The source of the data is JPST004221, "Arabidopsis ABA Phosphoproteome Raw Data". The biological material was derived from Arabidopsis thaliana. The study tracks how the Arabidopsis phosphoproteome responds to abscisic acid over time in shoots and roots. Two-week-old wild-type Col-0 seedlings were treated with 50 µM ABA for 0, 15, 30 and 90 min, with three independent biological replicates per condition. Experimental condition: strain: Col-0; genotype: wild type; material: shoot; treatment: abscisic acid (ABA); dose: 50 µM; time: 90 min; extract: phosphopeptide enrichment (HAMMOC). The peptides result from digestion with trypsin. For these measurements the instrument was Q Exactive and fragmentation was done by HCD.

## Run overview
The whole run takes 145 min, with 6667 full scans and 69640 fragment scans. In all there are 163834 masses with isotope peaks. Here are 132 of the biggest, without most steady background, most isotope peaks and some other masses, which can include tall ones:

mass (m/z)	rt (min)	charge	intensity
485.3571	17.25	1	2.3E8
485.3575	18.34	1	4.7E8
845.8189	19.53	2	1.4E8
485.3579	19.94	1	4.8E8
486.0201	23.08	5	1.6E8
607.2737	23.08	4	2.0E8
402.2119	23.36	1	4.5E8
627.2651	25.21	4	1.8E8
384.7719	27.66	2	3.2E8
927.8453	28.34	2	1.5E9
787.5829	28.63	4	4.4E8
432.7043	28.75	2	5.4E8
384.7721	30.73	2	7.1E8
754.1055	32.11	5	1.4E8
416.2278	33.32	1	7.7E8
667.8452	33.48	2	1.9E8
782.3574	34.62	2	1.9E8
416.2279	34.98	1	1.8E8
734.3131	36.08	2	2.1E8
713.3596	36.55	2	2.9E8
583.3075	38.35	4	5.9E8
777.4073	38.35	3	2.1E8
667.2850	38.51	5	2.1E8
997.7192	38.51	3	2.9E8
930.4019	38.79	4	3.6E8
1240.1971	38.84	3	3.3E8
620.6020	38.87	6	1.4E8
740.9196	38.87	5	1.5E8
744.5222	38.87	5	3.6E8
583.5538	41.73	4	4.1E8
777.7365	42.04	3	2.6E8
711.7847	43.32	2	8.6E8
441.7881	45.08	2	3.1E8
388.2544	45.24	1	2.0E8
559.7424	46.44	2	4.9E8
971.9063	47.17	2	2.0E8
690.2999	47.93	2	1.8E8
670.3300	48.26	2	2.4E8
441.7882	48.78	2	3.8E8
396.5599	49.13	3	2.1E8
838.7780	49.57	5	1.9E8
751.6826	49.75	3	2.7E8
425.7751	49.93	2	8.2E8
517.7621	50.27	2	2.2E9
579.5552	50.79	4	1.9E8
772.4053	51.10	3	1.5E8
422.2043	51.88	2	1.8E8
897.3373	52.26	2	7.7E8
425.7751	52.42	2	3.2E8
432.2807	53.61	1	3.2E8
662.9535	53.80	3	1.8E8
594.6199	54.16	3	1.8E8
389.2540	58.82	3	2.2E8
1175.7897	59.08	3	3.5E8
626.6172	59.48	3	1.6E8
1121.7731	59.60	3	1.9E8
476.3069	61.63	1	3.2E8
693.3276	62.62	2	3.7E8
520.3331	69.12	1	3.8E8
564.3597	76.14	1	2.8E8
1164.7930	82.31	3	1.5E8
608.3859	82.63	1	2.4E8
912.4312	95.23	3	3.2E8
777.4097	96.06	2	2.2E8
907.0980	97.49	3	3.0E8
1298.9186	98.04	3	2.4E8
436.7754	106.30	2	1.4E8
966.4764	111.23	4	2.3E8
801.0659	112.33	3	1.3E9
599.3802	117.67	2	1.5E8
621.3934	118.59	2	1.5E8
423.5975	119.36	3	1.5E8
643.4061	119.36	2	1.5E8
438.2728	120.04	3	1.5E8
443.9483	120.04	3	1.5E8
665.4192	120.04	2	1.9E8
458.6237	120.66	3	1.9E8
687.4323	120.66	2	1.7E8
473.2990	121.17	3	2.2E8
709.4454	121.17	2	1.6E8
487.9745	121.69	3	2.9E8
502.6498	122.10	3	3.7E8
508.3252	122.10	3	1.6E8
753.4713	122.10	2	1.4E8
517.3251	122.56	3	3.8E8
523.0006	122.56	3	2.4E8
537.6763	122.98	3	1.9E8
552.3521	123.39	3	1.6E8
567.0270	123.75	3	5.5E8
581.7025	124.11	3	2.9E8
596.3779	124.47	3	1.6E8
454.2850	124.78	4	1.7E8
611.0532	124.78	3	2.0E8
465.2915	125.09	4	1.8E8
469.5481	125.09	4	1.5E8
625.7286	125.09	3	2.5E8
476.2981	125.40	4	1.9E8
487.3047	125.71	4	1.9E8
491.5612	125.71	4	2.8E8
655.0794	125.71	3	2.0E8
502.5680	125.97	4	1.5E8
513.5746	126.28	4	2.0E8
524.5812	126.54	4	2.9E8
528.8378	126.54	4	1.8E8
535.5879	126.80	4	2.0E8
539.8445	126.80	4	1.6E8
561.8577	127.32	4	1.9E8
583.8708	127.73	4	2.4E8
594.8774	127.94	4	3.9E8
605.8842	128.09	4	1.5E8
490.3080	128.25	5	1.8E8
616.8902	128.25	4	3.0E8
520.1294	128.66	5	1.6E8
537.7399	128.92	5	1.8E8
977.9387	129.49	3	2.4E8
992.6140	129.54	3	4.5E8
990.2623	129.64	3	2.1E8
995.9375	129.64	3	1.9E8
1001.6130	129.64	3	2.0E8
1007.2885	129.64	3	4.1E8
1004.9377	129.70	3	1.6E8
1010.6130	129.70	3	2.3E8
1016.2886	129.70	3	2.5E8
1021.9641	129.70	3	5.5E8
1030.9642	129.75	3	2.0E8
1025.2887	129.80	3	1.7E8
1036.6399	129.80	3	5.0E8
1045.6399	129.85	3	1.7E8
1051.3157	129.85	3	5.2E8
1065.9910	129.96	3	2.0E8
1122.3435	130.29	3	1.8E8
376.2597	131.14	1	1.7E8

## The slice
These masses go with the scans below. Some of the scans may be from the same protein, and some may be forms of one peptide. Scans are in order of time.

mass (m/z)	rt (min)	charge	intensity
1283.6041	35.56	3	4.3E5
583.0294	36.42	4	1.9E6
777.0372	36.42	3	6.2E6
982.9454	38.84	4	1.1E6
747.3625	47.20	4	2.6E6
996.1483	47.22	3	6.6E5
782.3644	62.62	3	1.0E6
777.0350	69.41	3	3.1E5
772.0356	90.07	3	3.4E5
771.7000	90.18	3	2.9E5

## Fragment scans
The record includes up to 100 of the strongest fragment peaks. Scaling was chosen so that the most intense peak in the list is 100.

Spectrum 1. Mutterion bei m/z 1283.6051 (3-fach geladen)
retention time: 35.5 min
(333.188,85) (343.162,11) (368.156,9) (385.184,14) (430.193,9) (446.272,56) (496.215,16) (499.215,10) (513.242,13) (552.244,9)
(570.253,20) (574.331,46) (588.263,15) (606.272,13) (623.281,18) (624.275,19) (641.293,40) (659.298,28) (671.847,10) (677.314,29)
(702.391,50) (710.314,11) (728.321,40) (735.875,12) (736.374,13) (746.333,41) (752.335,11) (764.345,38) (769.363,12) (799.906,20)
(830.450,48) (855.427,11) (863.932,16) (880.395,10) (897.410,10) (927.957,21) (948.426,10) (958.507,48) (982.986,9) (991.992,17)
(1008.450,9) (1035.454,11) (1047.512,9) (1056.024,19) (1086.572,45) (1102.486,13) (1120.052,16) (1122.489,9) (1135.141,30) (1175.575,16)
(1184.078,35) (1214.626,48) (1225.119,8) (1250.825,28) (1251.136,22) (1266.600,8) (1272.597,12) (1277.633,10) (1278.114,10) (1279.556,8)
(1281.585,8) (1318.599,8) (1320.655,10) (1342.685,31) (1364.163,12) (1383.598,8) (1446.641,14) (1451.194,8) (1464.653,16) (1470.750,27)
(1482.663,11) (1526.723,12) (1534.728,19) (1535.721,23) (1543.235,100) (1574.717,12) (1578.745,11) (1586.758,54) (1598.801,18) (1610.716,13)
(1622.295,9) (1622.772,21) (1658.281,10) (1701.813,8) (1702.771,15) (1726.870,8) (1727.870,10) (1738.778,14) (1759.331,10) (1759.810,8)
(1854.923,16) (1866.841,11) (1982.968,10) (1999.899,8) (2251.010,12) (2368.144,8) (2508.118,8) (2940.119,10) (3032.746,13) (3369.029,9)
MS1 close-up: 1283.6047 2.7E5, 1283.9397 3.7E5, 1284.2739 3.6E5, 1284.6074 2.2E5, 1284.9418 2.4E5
Assignments: 333.188 [y3]; 343.162 [b4-H2O]; 385.184 [int QQQ]; 430.193 [b5-H2O]; 446.272 [y4]; 513.242 [int QQQQ]; 574.331 [y5]; 588.263 [b7-H2O]; 606.272 [b7]; 659.298 [b8-H2O]; 671.847 [y11++]; 677.314 [b8]; 702.391 [y6]; 735.875 [y12++]; 736.374 [y12++ M+1]; 746.333 [b9-H2O]; 764.345 [b9]; 799.906 [y13++]; 830.450 [y7]; 855.427 [y14-NH3++]; 863.932 [y14++]; 927.957 [y15++]; 948.426 [b11]; 958.507 [y8]; 982.986 [y16-H2O++]; 991.992 [y16++]; 1035.454 [b12]; 1047.512 [y17-NH3++]; 1056.024 [y17++]; 1086.572 [y9]; 1120.052 [y18++]; 1122.489 [b13]; 1175.575 [y19-NH3++]; 1184.078 [y19++]; 1214.626 [y10]; 1320.655 [y22++]; 1342.685 [y11]; 1364.163 [y23++]; 1383.598 [b16]; 1451.194 [y25++]; 1464.653 [b17-H2O]; 1470.750 [y12]; 1482.663 [b17]; 1534.728 [y27-NH3++]; 1543.235 [y27++]; 1586.758 [y28++]; 1598.801 [y13]; 1610.716 [b18]; 1726.870 [y14]; 1727.870 [y14 M+1]; 1738.778 [b19]; 1854.923 [y15]; 1866.841 [b20]; 1982.968 [y16]; 2251.010 [b23]
Leading candidate: TASTSSAASPSSSSSSVQQQQQQQQQQQQQQQLASR [99%]

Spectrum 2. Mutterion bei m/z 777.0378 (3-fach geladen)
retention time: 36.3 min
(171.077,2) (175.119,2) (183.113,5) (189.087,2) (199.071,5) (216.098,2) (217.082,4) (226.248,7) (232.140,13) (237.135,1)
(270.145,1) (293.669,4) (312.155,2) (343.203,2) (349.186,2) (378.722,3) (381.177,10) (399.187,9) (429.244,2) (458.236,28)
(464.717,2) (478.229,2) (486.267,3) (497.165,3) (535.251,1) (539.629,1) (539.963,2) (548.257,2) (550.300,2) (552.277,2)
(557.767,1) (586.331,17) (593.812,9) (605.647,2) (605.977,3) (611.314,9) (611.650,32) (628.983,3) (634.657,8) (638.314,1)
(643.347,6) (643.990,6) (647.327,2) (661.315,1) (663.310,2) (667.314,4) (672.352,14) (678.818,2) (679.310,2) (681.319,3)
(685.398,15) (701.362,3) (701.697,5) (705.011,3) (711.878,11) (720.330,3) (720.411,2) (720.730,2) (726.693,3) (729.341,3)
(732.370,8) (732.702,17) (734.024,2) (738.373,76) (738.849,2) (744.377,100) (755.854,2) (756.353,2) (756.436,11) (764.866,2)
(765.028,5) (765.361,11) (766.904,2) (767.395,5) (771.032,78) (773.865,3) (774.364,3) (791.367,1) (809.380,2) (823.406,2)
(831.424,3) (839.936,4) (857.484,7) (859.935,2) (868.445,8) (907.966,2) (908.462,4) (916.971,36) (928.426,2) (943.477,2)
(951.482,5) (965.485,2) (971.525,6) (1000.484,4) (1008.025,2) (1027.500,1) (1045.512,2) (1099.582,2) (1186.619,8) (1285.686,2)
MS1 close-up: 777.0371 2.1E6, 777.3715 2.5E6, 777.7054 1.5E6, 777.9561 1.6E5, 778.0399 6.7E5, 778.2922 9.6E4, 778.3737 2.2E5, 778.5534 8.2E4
Assignments: 175.119 [y1]; 189.087 [a2]; 199.071 [b2-H2O]; 216.098 [int SQ]; 217.082 [b2]; 232.140 [y2]; 237.135 [int HV]; 293.669 [y5++]; 312.155 [b3-H2O]; 343.203 [y6++]; 378.722 [y7++]; 399.187 [b4-H3PO4]; 429.244 [y8++]; 458.236 [y4]; 486.267 [y9++]; 497.165 [b4]; 548.257 [int PGQQH]; 550.300 [y10++]; 586.331 [y5]; 593.812 [y11++]; 643.347 [y12++]; 647.327 [int PGQQHV]; 667.314 [y18+++]; 681.319 [b7-H3PO4]; 685.398 [y6]; 705.011 [y19+++]; 711.878 [y13++]; 734.024 [y20+++]; 744.377 [prec-H3PO4+++]; 756.436 [y7]; 766.904 [y14-H2O++]; 767.395 [y14-NH3++]; 771.032 [prec-H2O+++]; 773.865 [b15-H3PO4++]; 774.364 [b15-H3PO4++ M+1]; 809.380 [b8-H3PO4]; 823.406 [b16-H3PO4++]; 831.424 [y15-NH3++]; 839.936 [y15++]; 857.484 [y8]; 859.935 [y16-NH3++]; 868.445 [y16++]; 907.966 [y17-H2O++]; 908.462 [y17-NH3++]; 916.971 [y17++]; 951.482 [y18-H3PO4++]; 971.525 [y9]; 1008.025 [y19-H3PO4++]; 1045.512 [b10-H3PO4]; 1099.582 [y10]; 1186.619 [y11]; 1285.686 [y12]
Leading candidate: ESLS(+79.97)PGQQHVSQNTAVKPEGR [99%]

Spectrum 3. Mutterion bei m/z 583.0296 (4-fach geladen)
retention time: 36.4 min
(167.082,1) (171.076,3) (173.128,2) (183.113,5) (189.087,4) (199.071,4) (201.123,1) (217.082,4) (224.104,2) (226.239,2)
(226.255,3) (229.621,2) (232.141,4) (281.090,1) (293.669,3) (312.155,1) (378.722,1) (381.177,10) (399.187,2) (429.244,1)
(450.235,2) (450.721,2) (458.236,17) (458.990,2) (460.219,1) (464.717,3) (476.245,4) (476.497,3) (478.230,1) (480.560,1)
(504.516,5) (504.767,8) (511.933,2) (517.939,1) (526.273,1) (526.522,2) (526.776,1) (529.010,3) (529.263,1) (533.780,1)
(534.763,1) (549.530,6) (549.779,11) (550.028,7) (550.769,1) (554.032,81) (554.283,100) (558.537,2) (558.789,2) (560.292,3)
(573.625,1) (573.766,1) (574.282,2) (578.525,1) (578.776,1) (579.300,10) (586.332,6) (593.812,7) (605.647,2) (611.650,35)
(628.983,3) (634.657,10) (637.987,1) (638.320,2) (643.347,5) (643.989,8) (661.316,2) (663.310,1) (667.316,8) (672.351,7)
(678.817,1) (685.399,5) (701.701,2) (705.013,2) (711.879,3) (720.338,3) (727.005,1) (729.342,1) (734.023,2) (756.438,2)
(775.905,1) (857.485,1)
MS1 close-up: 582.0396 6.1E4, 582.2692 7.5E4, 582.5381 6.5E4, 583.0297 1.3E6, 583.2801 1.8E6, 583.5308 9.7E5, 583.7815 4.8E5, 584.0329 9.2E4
The same neutral mass as scan 2, at another charge and at about the same time. Shared peaks include that scan's y8, y8++, y11++, y12++, y13++, y18+++, y19+++ and y20+++.
Assignments: 189.087 [a2]; 199.071 [b2-H2O]; 217.082 [b2]; 229.621 [y4++]; 232.141 [y2]; 293.669 [y5++]; 312.155 [b3-H2O]; 378.722 [y7++]; 399.187 [b4-H3PO4]; 429.244 [y8++]; 458.236 [y4]; 529.010 [y19++++]; 529.263 [y19++++ M+1]; 550.769 [y20++++]; 558.537 [prec-H3PO4++++]; 558.789 [prec-H3PO4++++ M+1]; 560.292 [y15+++]; 578.525 [prec-H2O++++]; 578.776 [prec-NH3++++]; 579.300 [y16+++]; 586.332 [y5]; 593.812 [y11++]; 611.650 [y17+++]; 643.347 [y12++]; 667.316 [y18+++]; 685.399 [y6]; 705.013 [y19+++]; 711.879 [y13++]; 734.023 [y20+++]; 756.438 [y7]; 775.905 [y14++]; 857.485 [y8]
Leading candidate: ESLS(+79.97)PGQQHVSQNTAVKPEGR [95%]; ES(+79.97)LSPGQQHVSQNTAVKPEGR [5%]

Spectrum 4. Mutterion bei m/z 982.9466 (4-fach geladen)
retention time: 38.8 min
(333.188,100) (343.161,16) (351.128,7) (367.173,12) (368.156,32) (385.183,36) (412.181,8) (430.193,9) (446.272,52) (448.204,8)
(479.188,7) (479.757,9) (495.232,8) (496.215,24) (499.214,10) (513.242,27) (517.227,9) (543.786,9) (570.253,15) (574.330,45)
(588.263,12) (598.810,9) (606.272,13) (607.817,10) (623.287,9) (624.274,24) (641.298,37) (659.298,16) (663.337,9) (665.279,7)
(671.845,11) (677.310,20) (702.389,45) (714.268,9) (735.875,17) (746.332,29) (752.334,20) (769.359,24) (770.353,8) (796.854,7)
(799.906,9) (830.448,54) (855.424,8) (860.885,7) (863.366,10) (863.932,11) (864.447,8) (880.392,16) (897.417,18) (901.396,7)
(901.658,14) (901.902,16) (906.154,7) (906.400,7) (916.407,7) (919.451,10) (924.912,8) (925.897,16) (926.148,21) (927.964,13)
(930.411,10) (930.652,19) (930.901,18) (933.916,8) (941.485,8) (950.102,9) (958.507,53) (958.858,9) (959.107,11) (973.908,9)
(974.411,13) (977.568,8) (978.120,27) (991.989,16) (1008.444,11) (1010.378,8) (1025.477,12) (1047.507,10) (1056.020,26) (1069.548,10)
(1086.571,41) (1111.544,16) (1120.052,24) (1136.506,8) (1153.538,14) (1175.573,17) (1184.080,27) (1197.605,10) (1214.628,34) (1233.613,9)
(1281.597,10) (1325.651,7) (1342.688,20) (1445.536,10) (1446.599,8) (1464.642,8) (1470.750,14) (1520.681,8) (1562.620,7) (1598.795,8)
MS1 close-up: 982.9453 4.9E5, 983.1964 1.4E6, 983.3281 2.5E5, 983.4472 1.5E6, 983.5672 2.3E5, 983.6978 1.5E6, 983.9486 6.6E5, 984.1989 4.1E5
Relative to scan 1, this peptide measures about 79.96 Da heavier. Shared peaks include that scan's y13, y13++, y14++, y15++, y16++, y17++, y18++ and y19++. Shifted by that mass: that scan's b17 to 1562.620.
Assignments: 333.188 [y3]; 343.161 [b4-H2O]; 385.183 [int QQQ]; 430.193 [b5-H2O]; 446.272 [y4]; 448.204 [b5]; 479.757 [y8++]; 513.242 [int QQQQ]; 517.227 [b6-H2O]; 543.786 [y9++]; 574.330 [y5]; 588.263 [b7-H2O]; 598.810 [y10-H2O++]; 606.272 [b7]; 607.817 [y10++]; 659.298 [b8-H2O]; 663.337 [y11-NH3++]; 671.845 [y11++]; 677.310 [b8]; 702.389 [y6]; 735.875 [y12++]; 746.332 [b9-H3PO4]; 799.906 [y13++]; 830.448 [y7]; 855.424 [y14-NH3++]; 863.932 [y14++]; 919.451 [y15-NH3++]; 927.964 [y15++]; 930.411 [b11-H3PO4]; 941.485 [y8-NH3]; 958.507 [y8]; 991.989 [y16++]; 1010.378 [b11-H2O]; 1047.507 [y17-NH3++]; 1056.020 [y17++]; 1069.548 [y9-NH3]; 1086.571 [y9]; 1111.544 [y18-NH3++]; 1120.052 [y18++]; 1175.573 [y19-NH3++]; 1184.080 [y19++]; 1197.605 [y10-NH3]; 1214.628 [y10]; 1233.613 [y20++]; 1325.651 [y11-NH3]; 1342.688 [y11]; 1445.536 [b16-H2O]; 1464.642 [b17-H3PO4]; 1470.750 [y12]; 1562.620 [b17]; 1598.795 [y13]
Leading candidate: TASTSSAAS(+79.97)PSSSSSSVQQQQQQQQQQQQQQQLASR [55%]; TASTSSAASPS(+79.97)SSSSSVQQQQQQQQQQQQQQQLASR [10%]; TASTSSAASPSSSS(+79.97)SSVQQQQQQQQQQQQQQQLASR [10%]; TASTSSAASPSSS(+79.97)SSSVQQQQQQQQQQQQQQQLASR [10%]; something unlisted [15%]

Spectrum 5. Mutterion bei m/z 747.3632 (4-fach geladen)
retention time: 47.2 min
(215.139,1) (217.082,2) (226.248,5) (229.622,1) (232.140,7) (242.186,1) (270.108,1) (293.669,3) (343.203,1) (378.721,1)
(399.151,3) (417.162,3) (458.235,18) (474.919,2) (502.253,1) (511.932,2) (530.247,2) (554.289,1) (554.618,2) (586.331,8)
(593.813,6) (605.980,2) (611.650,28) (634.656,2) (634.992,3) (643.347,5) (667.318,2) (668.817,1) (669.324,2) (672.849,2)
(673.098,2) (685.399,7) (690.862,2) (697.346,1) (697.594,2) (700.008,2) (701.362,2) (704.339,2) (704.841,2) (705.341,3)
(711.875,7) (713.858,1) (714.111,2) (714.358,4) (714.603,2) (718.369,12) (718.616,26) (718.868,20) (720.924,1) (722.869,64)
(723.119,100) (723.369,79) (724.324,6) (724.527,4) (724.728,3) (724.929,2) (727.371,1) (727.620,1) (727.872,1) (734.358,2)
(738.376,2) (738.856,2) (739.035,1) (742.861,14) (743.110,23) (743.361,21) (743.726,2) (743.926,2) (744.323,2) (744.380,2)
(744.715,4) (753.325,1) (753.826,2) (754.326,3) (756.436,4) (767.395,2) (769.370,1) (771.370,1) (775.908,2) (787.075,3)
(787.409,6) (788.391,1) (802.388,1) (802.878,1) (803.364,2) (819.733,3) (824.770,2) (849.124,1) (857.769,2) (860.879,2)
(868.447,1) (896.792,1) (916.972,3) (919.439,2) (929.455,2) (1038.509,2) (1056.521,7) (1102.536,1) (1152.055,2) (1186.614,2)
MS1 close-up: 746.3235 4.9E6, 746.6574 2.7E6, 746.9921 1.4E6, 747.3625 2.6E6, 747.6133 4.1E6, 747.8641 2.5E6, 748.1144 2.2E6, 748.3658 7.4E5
Compared with scan 2, this peptide measures about 657.33 Da heavier. Recurring here: scan 2's y7++, y11, y11++, y12++, y13++, y16++, y17++ and y18+++.
Assignments: 229.622 [y4++]; 232.140 [y2]; 270.108 [b3-H2O]; 293.669 [y5++]; 343.203 [y6++]; 378.721 [y7++]; 399.151 [b4-H2O]; 417.162 [b4]; 458.235 [y4]; 474.919 [y13+++]; 502.253 [a5]; 530.247 [b5]; 586.331 [y5]; 593.813 [y11++]; 611.650 [y17+++]; 643.347 [y12++]; 667.318 [y18+++]; 685.399 [y6]; 697.346 [y25++++]; 697.594 [y25++++ M+1]; 711.875 [y13++]; 722.869 [prec-H3PO4++++]; 723.119 [prec-H3PO4++++ M+1]; 723.369 [prec-H3PO4++++ M+2]; 742.861 [prec-H2O++++]; 743.110 [prec-NH3++++]; 743.361 [prec-NH3++++ M+1]; 756.436 [y7]; 767.395 [y14-NH3++]; 769.370 [b7-H2O]; 775.908 [y14++]; 802.388 [b15-H3PO4++]; 819.733 [y22+++]; 868.447 [y16++]; 916.972 [y17++]; 929.455 [y25+++]; 1056.521 [b10-H3PO4]; 1102.536 [b21-H3PO4++]; 1186.614 [y11]
Leading candidate: EASELKESLS(+79.97)PGQQHVSQNTAVKPEGR [70%]; EASELKES(+79.97)LSPGQQHVSQNTAVKPEGR [30%]

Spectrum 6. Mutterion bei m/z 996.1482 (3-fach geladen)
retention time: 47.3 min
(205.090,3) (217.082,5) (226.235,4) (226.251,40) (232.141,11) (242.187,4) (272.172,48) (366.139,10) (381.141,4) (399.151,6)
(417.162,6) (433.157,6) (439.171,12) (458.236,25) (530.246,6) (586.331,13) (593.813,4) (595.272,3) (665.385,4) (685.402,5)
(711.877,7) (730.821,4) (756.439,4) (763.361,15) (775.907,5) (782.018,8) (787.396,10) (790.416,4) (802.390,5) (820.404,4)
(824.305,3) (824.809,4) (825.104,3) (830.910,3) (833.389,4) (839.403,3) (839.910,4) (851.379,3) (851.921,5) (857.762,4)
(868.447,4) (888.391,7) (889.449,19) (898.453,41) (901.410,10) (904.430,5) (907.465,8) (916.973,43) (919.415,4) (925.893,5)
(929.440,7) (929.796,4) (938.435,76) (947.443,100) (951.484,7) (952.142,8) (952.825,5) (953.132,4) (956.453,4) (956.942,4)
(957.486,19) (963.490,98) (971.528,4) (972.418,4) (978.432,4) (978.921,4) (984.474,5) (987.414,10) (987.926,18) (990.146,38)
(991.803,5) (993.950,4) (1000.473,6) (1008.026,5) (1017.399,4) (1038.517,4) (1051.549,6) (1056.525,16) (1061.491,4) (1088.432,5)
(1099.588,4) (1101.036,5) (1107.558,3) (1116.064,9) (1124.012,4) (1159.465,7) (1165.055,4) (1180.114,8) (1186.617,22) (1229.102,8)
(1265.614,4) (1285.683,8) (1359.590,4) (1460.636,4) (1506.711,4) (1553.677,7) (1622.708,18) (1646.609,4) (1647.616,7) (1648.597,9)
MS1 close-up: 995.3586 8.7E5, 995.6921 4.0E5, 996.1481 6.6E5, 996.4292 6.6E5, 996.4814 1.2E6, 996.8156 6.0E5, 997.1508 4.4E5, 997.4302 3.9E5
Against scan 2, this peptide measures about 657.33 Da heavier. Shared peaks include that scan's y9, y10, y11, y11++, y12, y13++, y16++ and y17++. Shifted by that mass, divided by the ion's charge: that scan's y20+++ to 953.132 (y26+++ here).
Assignments: 232.141 [y2]; 399.151 [b4-H2O]; 417.162 [b4]; 458.236 [y4]; 530.246 [b5]; 586.331 [y5]; 593.813 [y11++]; 685.402 [y6]; 711.877 [y13++]; 756.439 [y7]; 775.907 [y14++]; 802.390 [b15-H3PO4++]; 851.379 [b15++]; 851.921 [b16-H3PO4++]; 868.447 [y16++]; 916.973 [y17++]; 951.484 [y18-H3PO4++]; 953.132 [y26+++]; 963.490 [prec-H3PO4+++]; 971.528 [y9]; 990.146 [prec-H2O+++]; 1000.473 [y18++]; 1008.026 [y19-H3PO4++]; 1051.549 [y20-H3PO4++]; 1056.525 [b10-H3PO4]; 1099.588 [y10]; 1116.064 [y21-H3PO4++]; 1165.055 [y21++]; 1180.114 [y22-H3PO4++]; 1186.617 [y11]; 1229.102 [y22++]; 1285.683 [y12]
Leading candidate: EASELKESLS(+79.97)PGQQHVSQNTAVKPEGR [99%]

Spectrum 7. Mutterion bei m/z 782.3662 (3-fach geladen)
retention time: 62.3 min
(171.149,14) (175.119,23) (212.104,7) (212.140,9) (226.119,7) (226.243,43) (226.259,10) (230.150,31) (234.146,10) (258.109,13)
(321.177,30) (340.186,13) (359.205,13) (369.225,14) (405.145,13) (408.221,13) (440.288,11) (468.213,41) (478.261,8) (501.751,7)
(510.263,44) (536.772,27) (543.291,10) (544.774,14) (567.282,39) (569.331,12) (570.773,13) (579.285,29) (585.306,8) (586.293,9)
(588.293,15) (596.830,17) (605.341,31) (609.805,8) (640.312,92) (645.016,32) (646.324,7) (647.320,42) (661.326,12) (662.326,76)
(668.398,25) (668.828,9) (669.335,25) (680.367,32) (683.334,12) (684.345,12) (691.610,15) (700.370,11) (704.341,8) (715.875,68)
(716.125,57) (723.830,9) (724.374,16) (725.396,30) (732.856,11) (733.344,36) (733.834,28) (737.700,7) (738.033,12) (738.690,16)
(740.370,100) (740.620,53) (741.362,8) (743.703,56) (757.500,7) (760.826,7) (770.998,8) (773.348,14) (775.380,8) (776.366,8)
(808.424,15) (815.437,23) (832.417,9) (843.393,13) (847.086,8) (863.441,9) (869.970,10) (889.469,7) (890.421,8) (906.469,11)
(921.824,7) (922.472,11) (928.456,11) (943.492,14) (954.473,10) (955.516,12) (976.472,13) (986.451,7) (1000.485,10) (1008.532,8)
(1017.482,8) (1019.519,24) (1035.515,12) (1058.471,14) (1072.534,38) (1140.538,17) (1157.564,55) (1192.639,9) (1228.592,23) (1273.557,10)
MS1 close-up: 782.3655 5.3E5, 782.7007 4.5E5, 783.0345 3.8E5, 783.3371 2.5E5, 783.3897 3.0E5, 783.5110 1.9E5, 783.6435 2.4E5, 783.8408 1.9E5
Assignments: 212.140 [b2-H2O]; 230.150 [b2]; 234.146 [y2]; 321.177 [y3]; 340.186 [int PLE]; 405.145 [int M(+15.99)QE]; 408.221 [b7++]; 440.288 [b4]; 468.213 [y4]; 501.751 [y9-NH3++]; 510.263 [y9++]; 536.772 [b9++]; 544.774 [y10-H3PO4++]; 567.282 [y5]; 569.331 [b5]; 586.293 [int PLEVM(+15.99)]; 588.293 [y11-H3PO4++]; 668.398 [b6]; 680.367 [y6]; 760.826 [b13-NH3++]; 776.366 [prec-H2O+++]; 808.424 [y7]; 815.437 [b7]; 922.472 [y8]; 943.492 [b8]; 955.516 [y9-CH4SO]; 1008.532 [b9-CH4SO]; 1019.519 [y9]; 1058.471 [y18++]; 1072.534 [b9]; 1228.592 [b11-H3PO4]; 1273.557 [y11]
Leading candidate: KTPLEVM(+15.99)QESS(+79.97)PNQLVM(+15.99)SSK [95%]

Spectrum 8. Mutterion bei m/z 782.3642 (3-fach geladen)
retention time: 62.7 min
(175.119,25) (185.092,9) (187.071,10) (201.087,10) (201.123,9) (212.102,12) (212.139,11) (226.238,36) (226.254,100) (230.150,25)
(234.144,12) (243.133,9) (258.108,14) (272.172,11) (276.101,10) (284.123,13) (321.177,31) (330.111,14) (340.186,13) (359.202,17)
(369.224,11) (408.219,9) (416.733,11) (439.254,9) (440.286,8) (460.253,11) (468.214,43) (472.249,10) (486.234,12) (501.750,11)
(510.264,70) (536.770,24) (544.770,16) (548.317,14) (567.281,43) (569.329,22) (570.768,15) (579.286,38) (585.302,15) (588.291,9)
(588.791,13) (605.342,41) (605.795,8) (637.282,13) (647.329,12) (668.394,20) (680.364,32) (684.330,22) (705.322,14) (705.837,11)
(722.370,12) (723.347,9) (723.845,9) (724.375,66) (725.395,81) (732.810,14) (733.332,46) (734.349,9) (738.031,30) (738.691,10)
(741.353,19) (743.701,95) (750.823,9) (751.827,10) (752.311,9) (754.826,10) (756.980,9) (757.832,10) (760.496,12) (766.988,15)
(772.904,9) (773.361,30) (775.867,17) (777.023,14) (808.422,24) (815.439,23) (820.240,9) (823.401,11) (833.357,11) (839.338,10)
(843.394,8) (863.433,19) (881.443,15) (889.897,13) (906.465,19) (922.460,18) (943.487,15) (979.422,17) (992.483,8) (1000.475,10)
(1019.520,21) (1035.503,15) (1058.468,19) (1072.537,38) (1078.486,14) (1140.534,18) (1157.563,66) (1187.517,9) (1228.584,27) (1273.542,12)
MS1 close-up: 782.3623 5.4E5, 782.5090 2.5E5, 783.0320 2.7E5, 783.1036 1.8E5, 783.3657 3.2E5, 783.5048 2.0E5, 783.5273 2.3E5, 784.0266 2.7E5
Same precursor as scan 7 and at about the same time. Recurring here: that scan's y5, y6, y7, y8, y9, y9++, y11 and y18++.
Assignments: 212.139 [b2-H2O]; 230.150 [b2]; 234.144 [y2]; 321.177 [y3]; 340.186 [int PLE]; 408.219 [b7++]; 439.254 [int PLEV]; 440.286 [b4]; 468.214 [y4]; 472.249 [b8++]; 501.750 [y9-NH3++]; 510.264 [y9++]; 536.770 [b9++]; 544.770 [y10-H3PO4++]; 567.281 [y5]; 569.329 [b5]; 588.291 [y11-H3PO4++]; 637.282 [y11++]; 668.394 [b6]; 680.364 [y6]; 808.422 [y7]; 815.439 [b7]; 833.357 [b14++]; 839.338 [y14++]; 889.897 [b15++]; 922.460 [y8]; 943.487 [b8]; 1019.520 [y9]; 1058.468 [y18++]; 1072.537 [b9]; 1228.584 [b11-H3PO4]; 1273.542 [y11]
Leading candidate: KTPLEVM(+15.99)QESS(+79.97)PNQLVM(+15.99)SSK [95%]

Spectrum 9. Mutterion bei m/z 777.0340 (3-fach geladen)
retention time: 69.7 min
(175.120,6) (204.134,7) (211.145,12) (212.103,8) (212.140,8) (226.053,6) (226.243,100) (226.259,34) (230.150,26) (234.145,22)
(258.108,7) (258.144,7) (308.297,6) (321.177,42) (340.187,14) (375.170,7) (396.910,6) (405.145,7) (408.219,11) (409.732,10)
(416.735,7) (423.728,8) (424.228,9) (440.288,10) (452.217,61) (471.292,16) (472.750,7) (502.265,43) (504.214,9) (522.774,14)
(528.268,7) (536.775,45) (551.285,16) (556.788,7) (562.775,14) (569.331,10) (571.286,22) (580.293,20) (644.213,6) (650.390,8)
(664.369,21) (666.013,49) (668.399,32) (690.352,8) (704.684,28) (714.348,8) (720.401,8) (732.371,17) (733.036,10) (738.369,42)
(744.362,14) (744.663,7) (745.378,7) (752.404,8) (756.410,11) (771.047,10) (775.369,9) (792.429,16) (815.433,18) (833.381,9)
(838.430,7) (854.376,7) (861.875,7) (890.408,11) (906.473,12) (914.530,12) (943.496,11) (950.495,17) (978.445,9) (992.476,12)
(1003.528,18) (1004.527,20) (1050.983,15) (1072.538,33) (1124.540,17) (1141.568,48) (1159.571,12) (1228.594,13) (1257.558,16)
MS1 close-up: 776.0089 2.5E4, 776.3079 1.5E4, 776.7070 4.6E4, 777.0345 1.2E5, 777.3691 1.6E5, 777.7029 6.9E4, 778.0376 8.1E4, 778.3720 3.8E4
Against scan 8, this peptide measures about 15.99 Da lighter. Recurring here: scan 8's b6, b7, b7++, b8, b9, b9++, y2 and y3. Moved by the same mass: scan 8's y4 to 452.217, y5 to 551.285, y6 to 664.369, y7 to 792.429, y8 to 906.473.
Assignments: 211.145 [int PL]; 212.103 [int PN]; 212.140 [b2-H2O]; 230.150 [b2]; 234.145 [y2]; 258.108 [int QE]; 321.177 [y3]; 340.187 [int PLE]; 375.170 [int VM(+15.99)Q]; 405.145 [int M(+15.99)QE]; 408.219 [b7++]; 440.288 [b4]; 452.217 [y4]; 502.265 [y9++]; 504.214 [int EVM(+15.99)Q]; 536.775 [b9++]; 551.285 [y5]; 569.331 [b5]; 571.286 [b10-H2O++]; 580.293 [b10++]; 650.390 [b6-H2O]; 664.369 [y6]; 668.399 [b6]; 714.348 [int PLEVM(+15.99)Q]; 792.429 [y7]; 815.433 [b7]; 906.473 [y8]; 943.496 [b8]; 1003.528 [y9]; 1004.527 [y9 M+1]; 1072.538 [b9]; 1141.568 [b10-H2O]; 1159.571 [b10]; 1228.594 [b11-H3PO4]; 1257.558 [y11]
Leading candidate: KTPLEVM(+15.99)QESS(+79.97)PNQLVMSSK [65%]; KTPLEVM(+15.99)QES(+79.97)SPNQLVMSSK [30%]

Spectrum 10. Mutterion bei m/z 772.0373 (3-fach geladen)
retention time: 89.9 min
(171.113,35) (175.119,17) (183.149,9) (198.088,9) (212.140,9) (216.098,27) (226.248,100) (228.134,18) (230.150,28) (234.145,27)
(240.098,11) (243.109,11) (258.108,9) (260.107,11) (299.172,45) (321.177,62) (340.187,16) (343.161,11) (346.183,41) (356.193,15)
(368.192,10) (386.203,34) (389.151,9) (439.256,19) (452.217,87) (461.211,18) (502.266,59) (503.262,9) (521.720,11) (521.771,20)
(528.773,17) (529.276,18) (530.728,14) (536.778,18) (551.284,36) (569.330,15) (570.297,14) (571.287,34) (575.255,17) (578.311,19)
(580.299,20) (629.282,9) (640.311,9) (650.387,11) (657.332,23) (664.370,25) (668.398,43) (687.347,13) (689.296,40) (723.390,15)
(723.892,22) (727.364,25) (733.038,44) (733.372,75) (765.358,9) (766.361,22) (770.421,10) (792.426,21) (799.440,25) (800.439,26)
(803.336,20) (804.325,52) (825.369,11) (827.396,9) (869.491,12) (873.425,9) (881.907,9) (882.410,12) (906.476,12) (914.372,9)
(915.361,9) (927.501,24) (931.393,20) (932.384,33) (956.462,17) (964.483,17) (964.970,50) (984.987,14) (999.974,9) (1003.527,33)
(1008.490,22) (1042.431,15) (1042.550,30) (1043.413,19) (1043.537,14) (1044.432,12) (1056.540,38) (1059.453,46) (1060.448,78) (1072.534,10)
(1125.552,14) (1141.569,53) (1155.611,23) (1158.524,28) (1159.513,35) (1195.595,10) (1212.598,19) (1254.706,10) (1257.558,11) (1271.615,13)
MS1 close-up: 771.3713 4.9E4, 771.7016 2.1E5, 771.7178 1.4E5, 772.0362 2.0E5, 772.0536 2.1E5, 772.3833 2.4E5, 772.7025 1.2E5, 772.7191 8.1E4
Assignments: 212.140 [b2-H2O]; 230.150 [b2]; 234.145 [y2]; 321.177 [y3]; 340.187 [int PLE]; 356.193 [int NQL]; 389.151 [int MQE]; 439.256 [int PLEV]; 452.217 [y4]; 502.266 [y9++]; 528.773 [b9++]; 529.276 [b9++ M+1]; 536.778 [y10-H3PO4++]; 551.284 [y5]; 569.330 [b5]; 570.297 [int PLEVM]; 580.299 [y11-H3PO4++]; 629.282 [y11++]; 650.387 [b6-H2O]; 664.370 [y6]; 668.398 [b6]; 792.426 [y7]; 799.440 [b7]; 800.439 [b7 M+1]; 825.369 [b14++]; 881.907 [b15++]; 882.410 [b15++ M+1]; 906.476 [y8]; 927.501 [b8]; 1003.527 [y9]; 1056.540 [b9]; 1125.552 [b10-H2O]; 1212.598 [b11-H3PO4]; 1257.558 [y11]
Leading candidate: KTPLEVMQESS(+79.97)PNQLVMSSK at M+1 [98%]

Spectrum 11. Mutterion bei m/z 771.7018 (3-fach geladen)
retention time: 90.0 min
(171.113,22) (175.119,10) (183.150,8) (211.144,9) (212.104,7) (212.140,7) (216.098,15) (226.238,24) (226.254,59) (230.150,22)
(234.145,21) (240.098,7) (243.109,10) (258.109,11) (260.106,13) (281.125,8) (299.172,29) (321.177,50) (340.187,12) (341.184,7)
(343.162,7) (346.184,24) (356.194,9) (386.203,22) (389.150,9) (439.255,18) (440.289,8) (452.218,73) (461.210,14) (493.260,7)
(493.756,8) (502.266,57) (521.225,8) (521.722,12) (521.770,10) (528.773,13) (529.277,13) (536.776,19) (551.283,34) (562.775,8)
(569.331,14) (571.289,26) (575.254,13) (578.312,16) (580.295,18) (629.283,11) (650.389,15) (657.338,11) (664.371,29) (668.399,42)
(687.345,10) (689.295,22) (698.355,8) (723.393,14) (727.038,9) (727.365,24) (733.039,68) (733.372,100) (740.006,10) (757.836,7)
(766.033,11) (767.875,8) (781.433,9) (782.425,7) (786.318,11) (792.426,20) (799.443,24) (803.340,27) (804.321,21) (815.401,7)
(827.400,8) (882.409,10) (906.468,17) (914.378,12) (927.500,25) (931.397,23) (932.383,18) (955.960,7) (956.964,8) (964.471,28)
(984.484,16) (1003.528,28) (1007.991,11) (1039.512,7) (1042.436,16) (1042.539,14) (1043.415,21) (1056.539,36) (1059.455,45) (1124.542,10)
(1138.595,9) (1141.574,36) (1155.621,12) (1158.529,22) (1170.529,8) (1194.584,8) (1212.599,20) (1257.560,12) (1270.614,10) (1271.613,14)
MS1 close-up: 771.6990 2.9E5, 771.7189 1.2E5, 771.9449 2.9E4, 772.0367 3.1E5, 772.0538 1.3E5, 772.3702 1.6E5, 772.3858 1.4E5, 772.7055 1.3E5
Compared with scan 8, the neutral mass is about 31.99 Da lighter. Recurring here: scan 8's b2, b4, b5, b6, y2 and y3.
Assignments: 212.140 [b2-H2O]; 230.150 [b2]; 234.145 [y2]; 321.177 [y3]; 340.187 [int PLE]; 356.194 [int NQL]; 389.150 [int MQE]; 439.255 [int PLEV]; 440.289 [b4]; 452.218 [y4]; 493.260 [y9-H2O++]; 493.756 [y9-NH3++]; 502.266 [y9++]; 528.773 [b9++]; 529.277 [b9++ M+1]; 536.776 [y10-H3PO4++]; 551.283 [y5]; 569.331 [b5]; 580.295 [y11-H3PO4++]; 629.283 [y11++]; 650.389 [b6-H2O]; 664.371 [y6]; 668.399 [b6]; 698.355 [int PLEVMQ]; 757.836 [y13++]; 766.033 [prec-NH3+++]; 781.433 [b7-H2O]; 792.426 [y7]; 799.443 [b7]; 906.468 [y8]; 927.500 [b8]; 1003.528 [y9]; 1039.512 [b9-NH3]; 1056.539 [b9]; 1170.529 [y10]; 1212.599 [b11-H3PO4]; 1257.560 [y11]
Leading candidate: KTPLEVMQESS(+79.97)PNQLVMSSK [98%]

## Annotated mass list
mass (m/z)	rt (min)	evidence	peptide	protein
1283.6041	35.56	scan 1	TASTSSAASPSSSSSSVQQQQQQQQQQQQQQQLASR	BRM
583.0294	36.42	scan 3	ESLS(+79.97)PGQQHVSQNTAVKPEGR (site uncertain)	AN
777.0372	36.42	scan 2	ESLS(+79.97)PGQQHVSQNTAVKPEGR	AN
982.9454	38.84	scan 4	TASTSSAAS(+79.97)PSSSSSSVQQQQQQQQQQQQQQQLASR (uncertain)	BRM, if the peptide is right
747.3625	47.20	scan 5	EASELKESLS(+79.97)PGQQHVSQNTAVKPEGR (site uncertain)	AN
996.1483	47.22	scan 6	EASELKESLS(+79.97)PGQQHVSQNTAVKPEGR	AN
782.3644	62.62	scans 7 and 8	KTPLEVM(+15.99)QESS(+79.97)PNQLVM(+15.99)SSK	AN
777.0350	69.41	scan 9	KTPLEVM(+15.99)QESS(+79.97)PNQLVMSSK (site uncertain)	AN
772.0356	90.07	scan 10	KTPLEVMQESS(+79.97)PNQLVMSSK at M+1	AN
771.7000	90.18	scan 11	KTPLEVMQESS(+79.97)PNQLVMSSK	AN

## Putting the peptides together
- Scans 2, 3, 5, 6, 7, 8, 9, 10 and 11: 3 peptides of C-terminal binding protein AN (AN, O23702). These scans cover residues 389-415 and 478-497 of its 636 residues.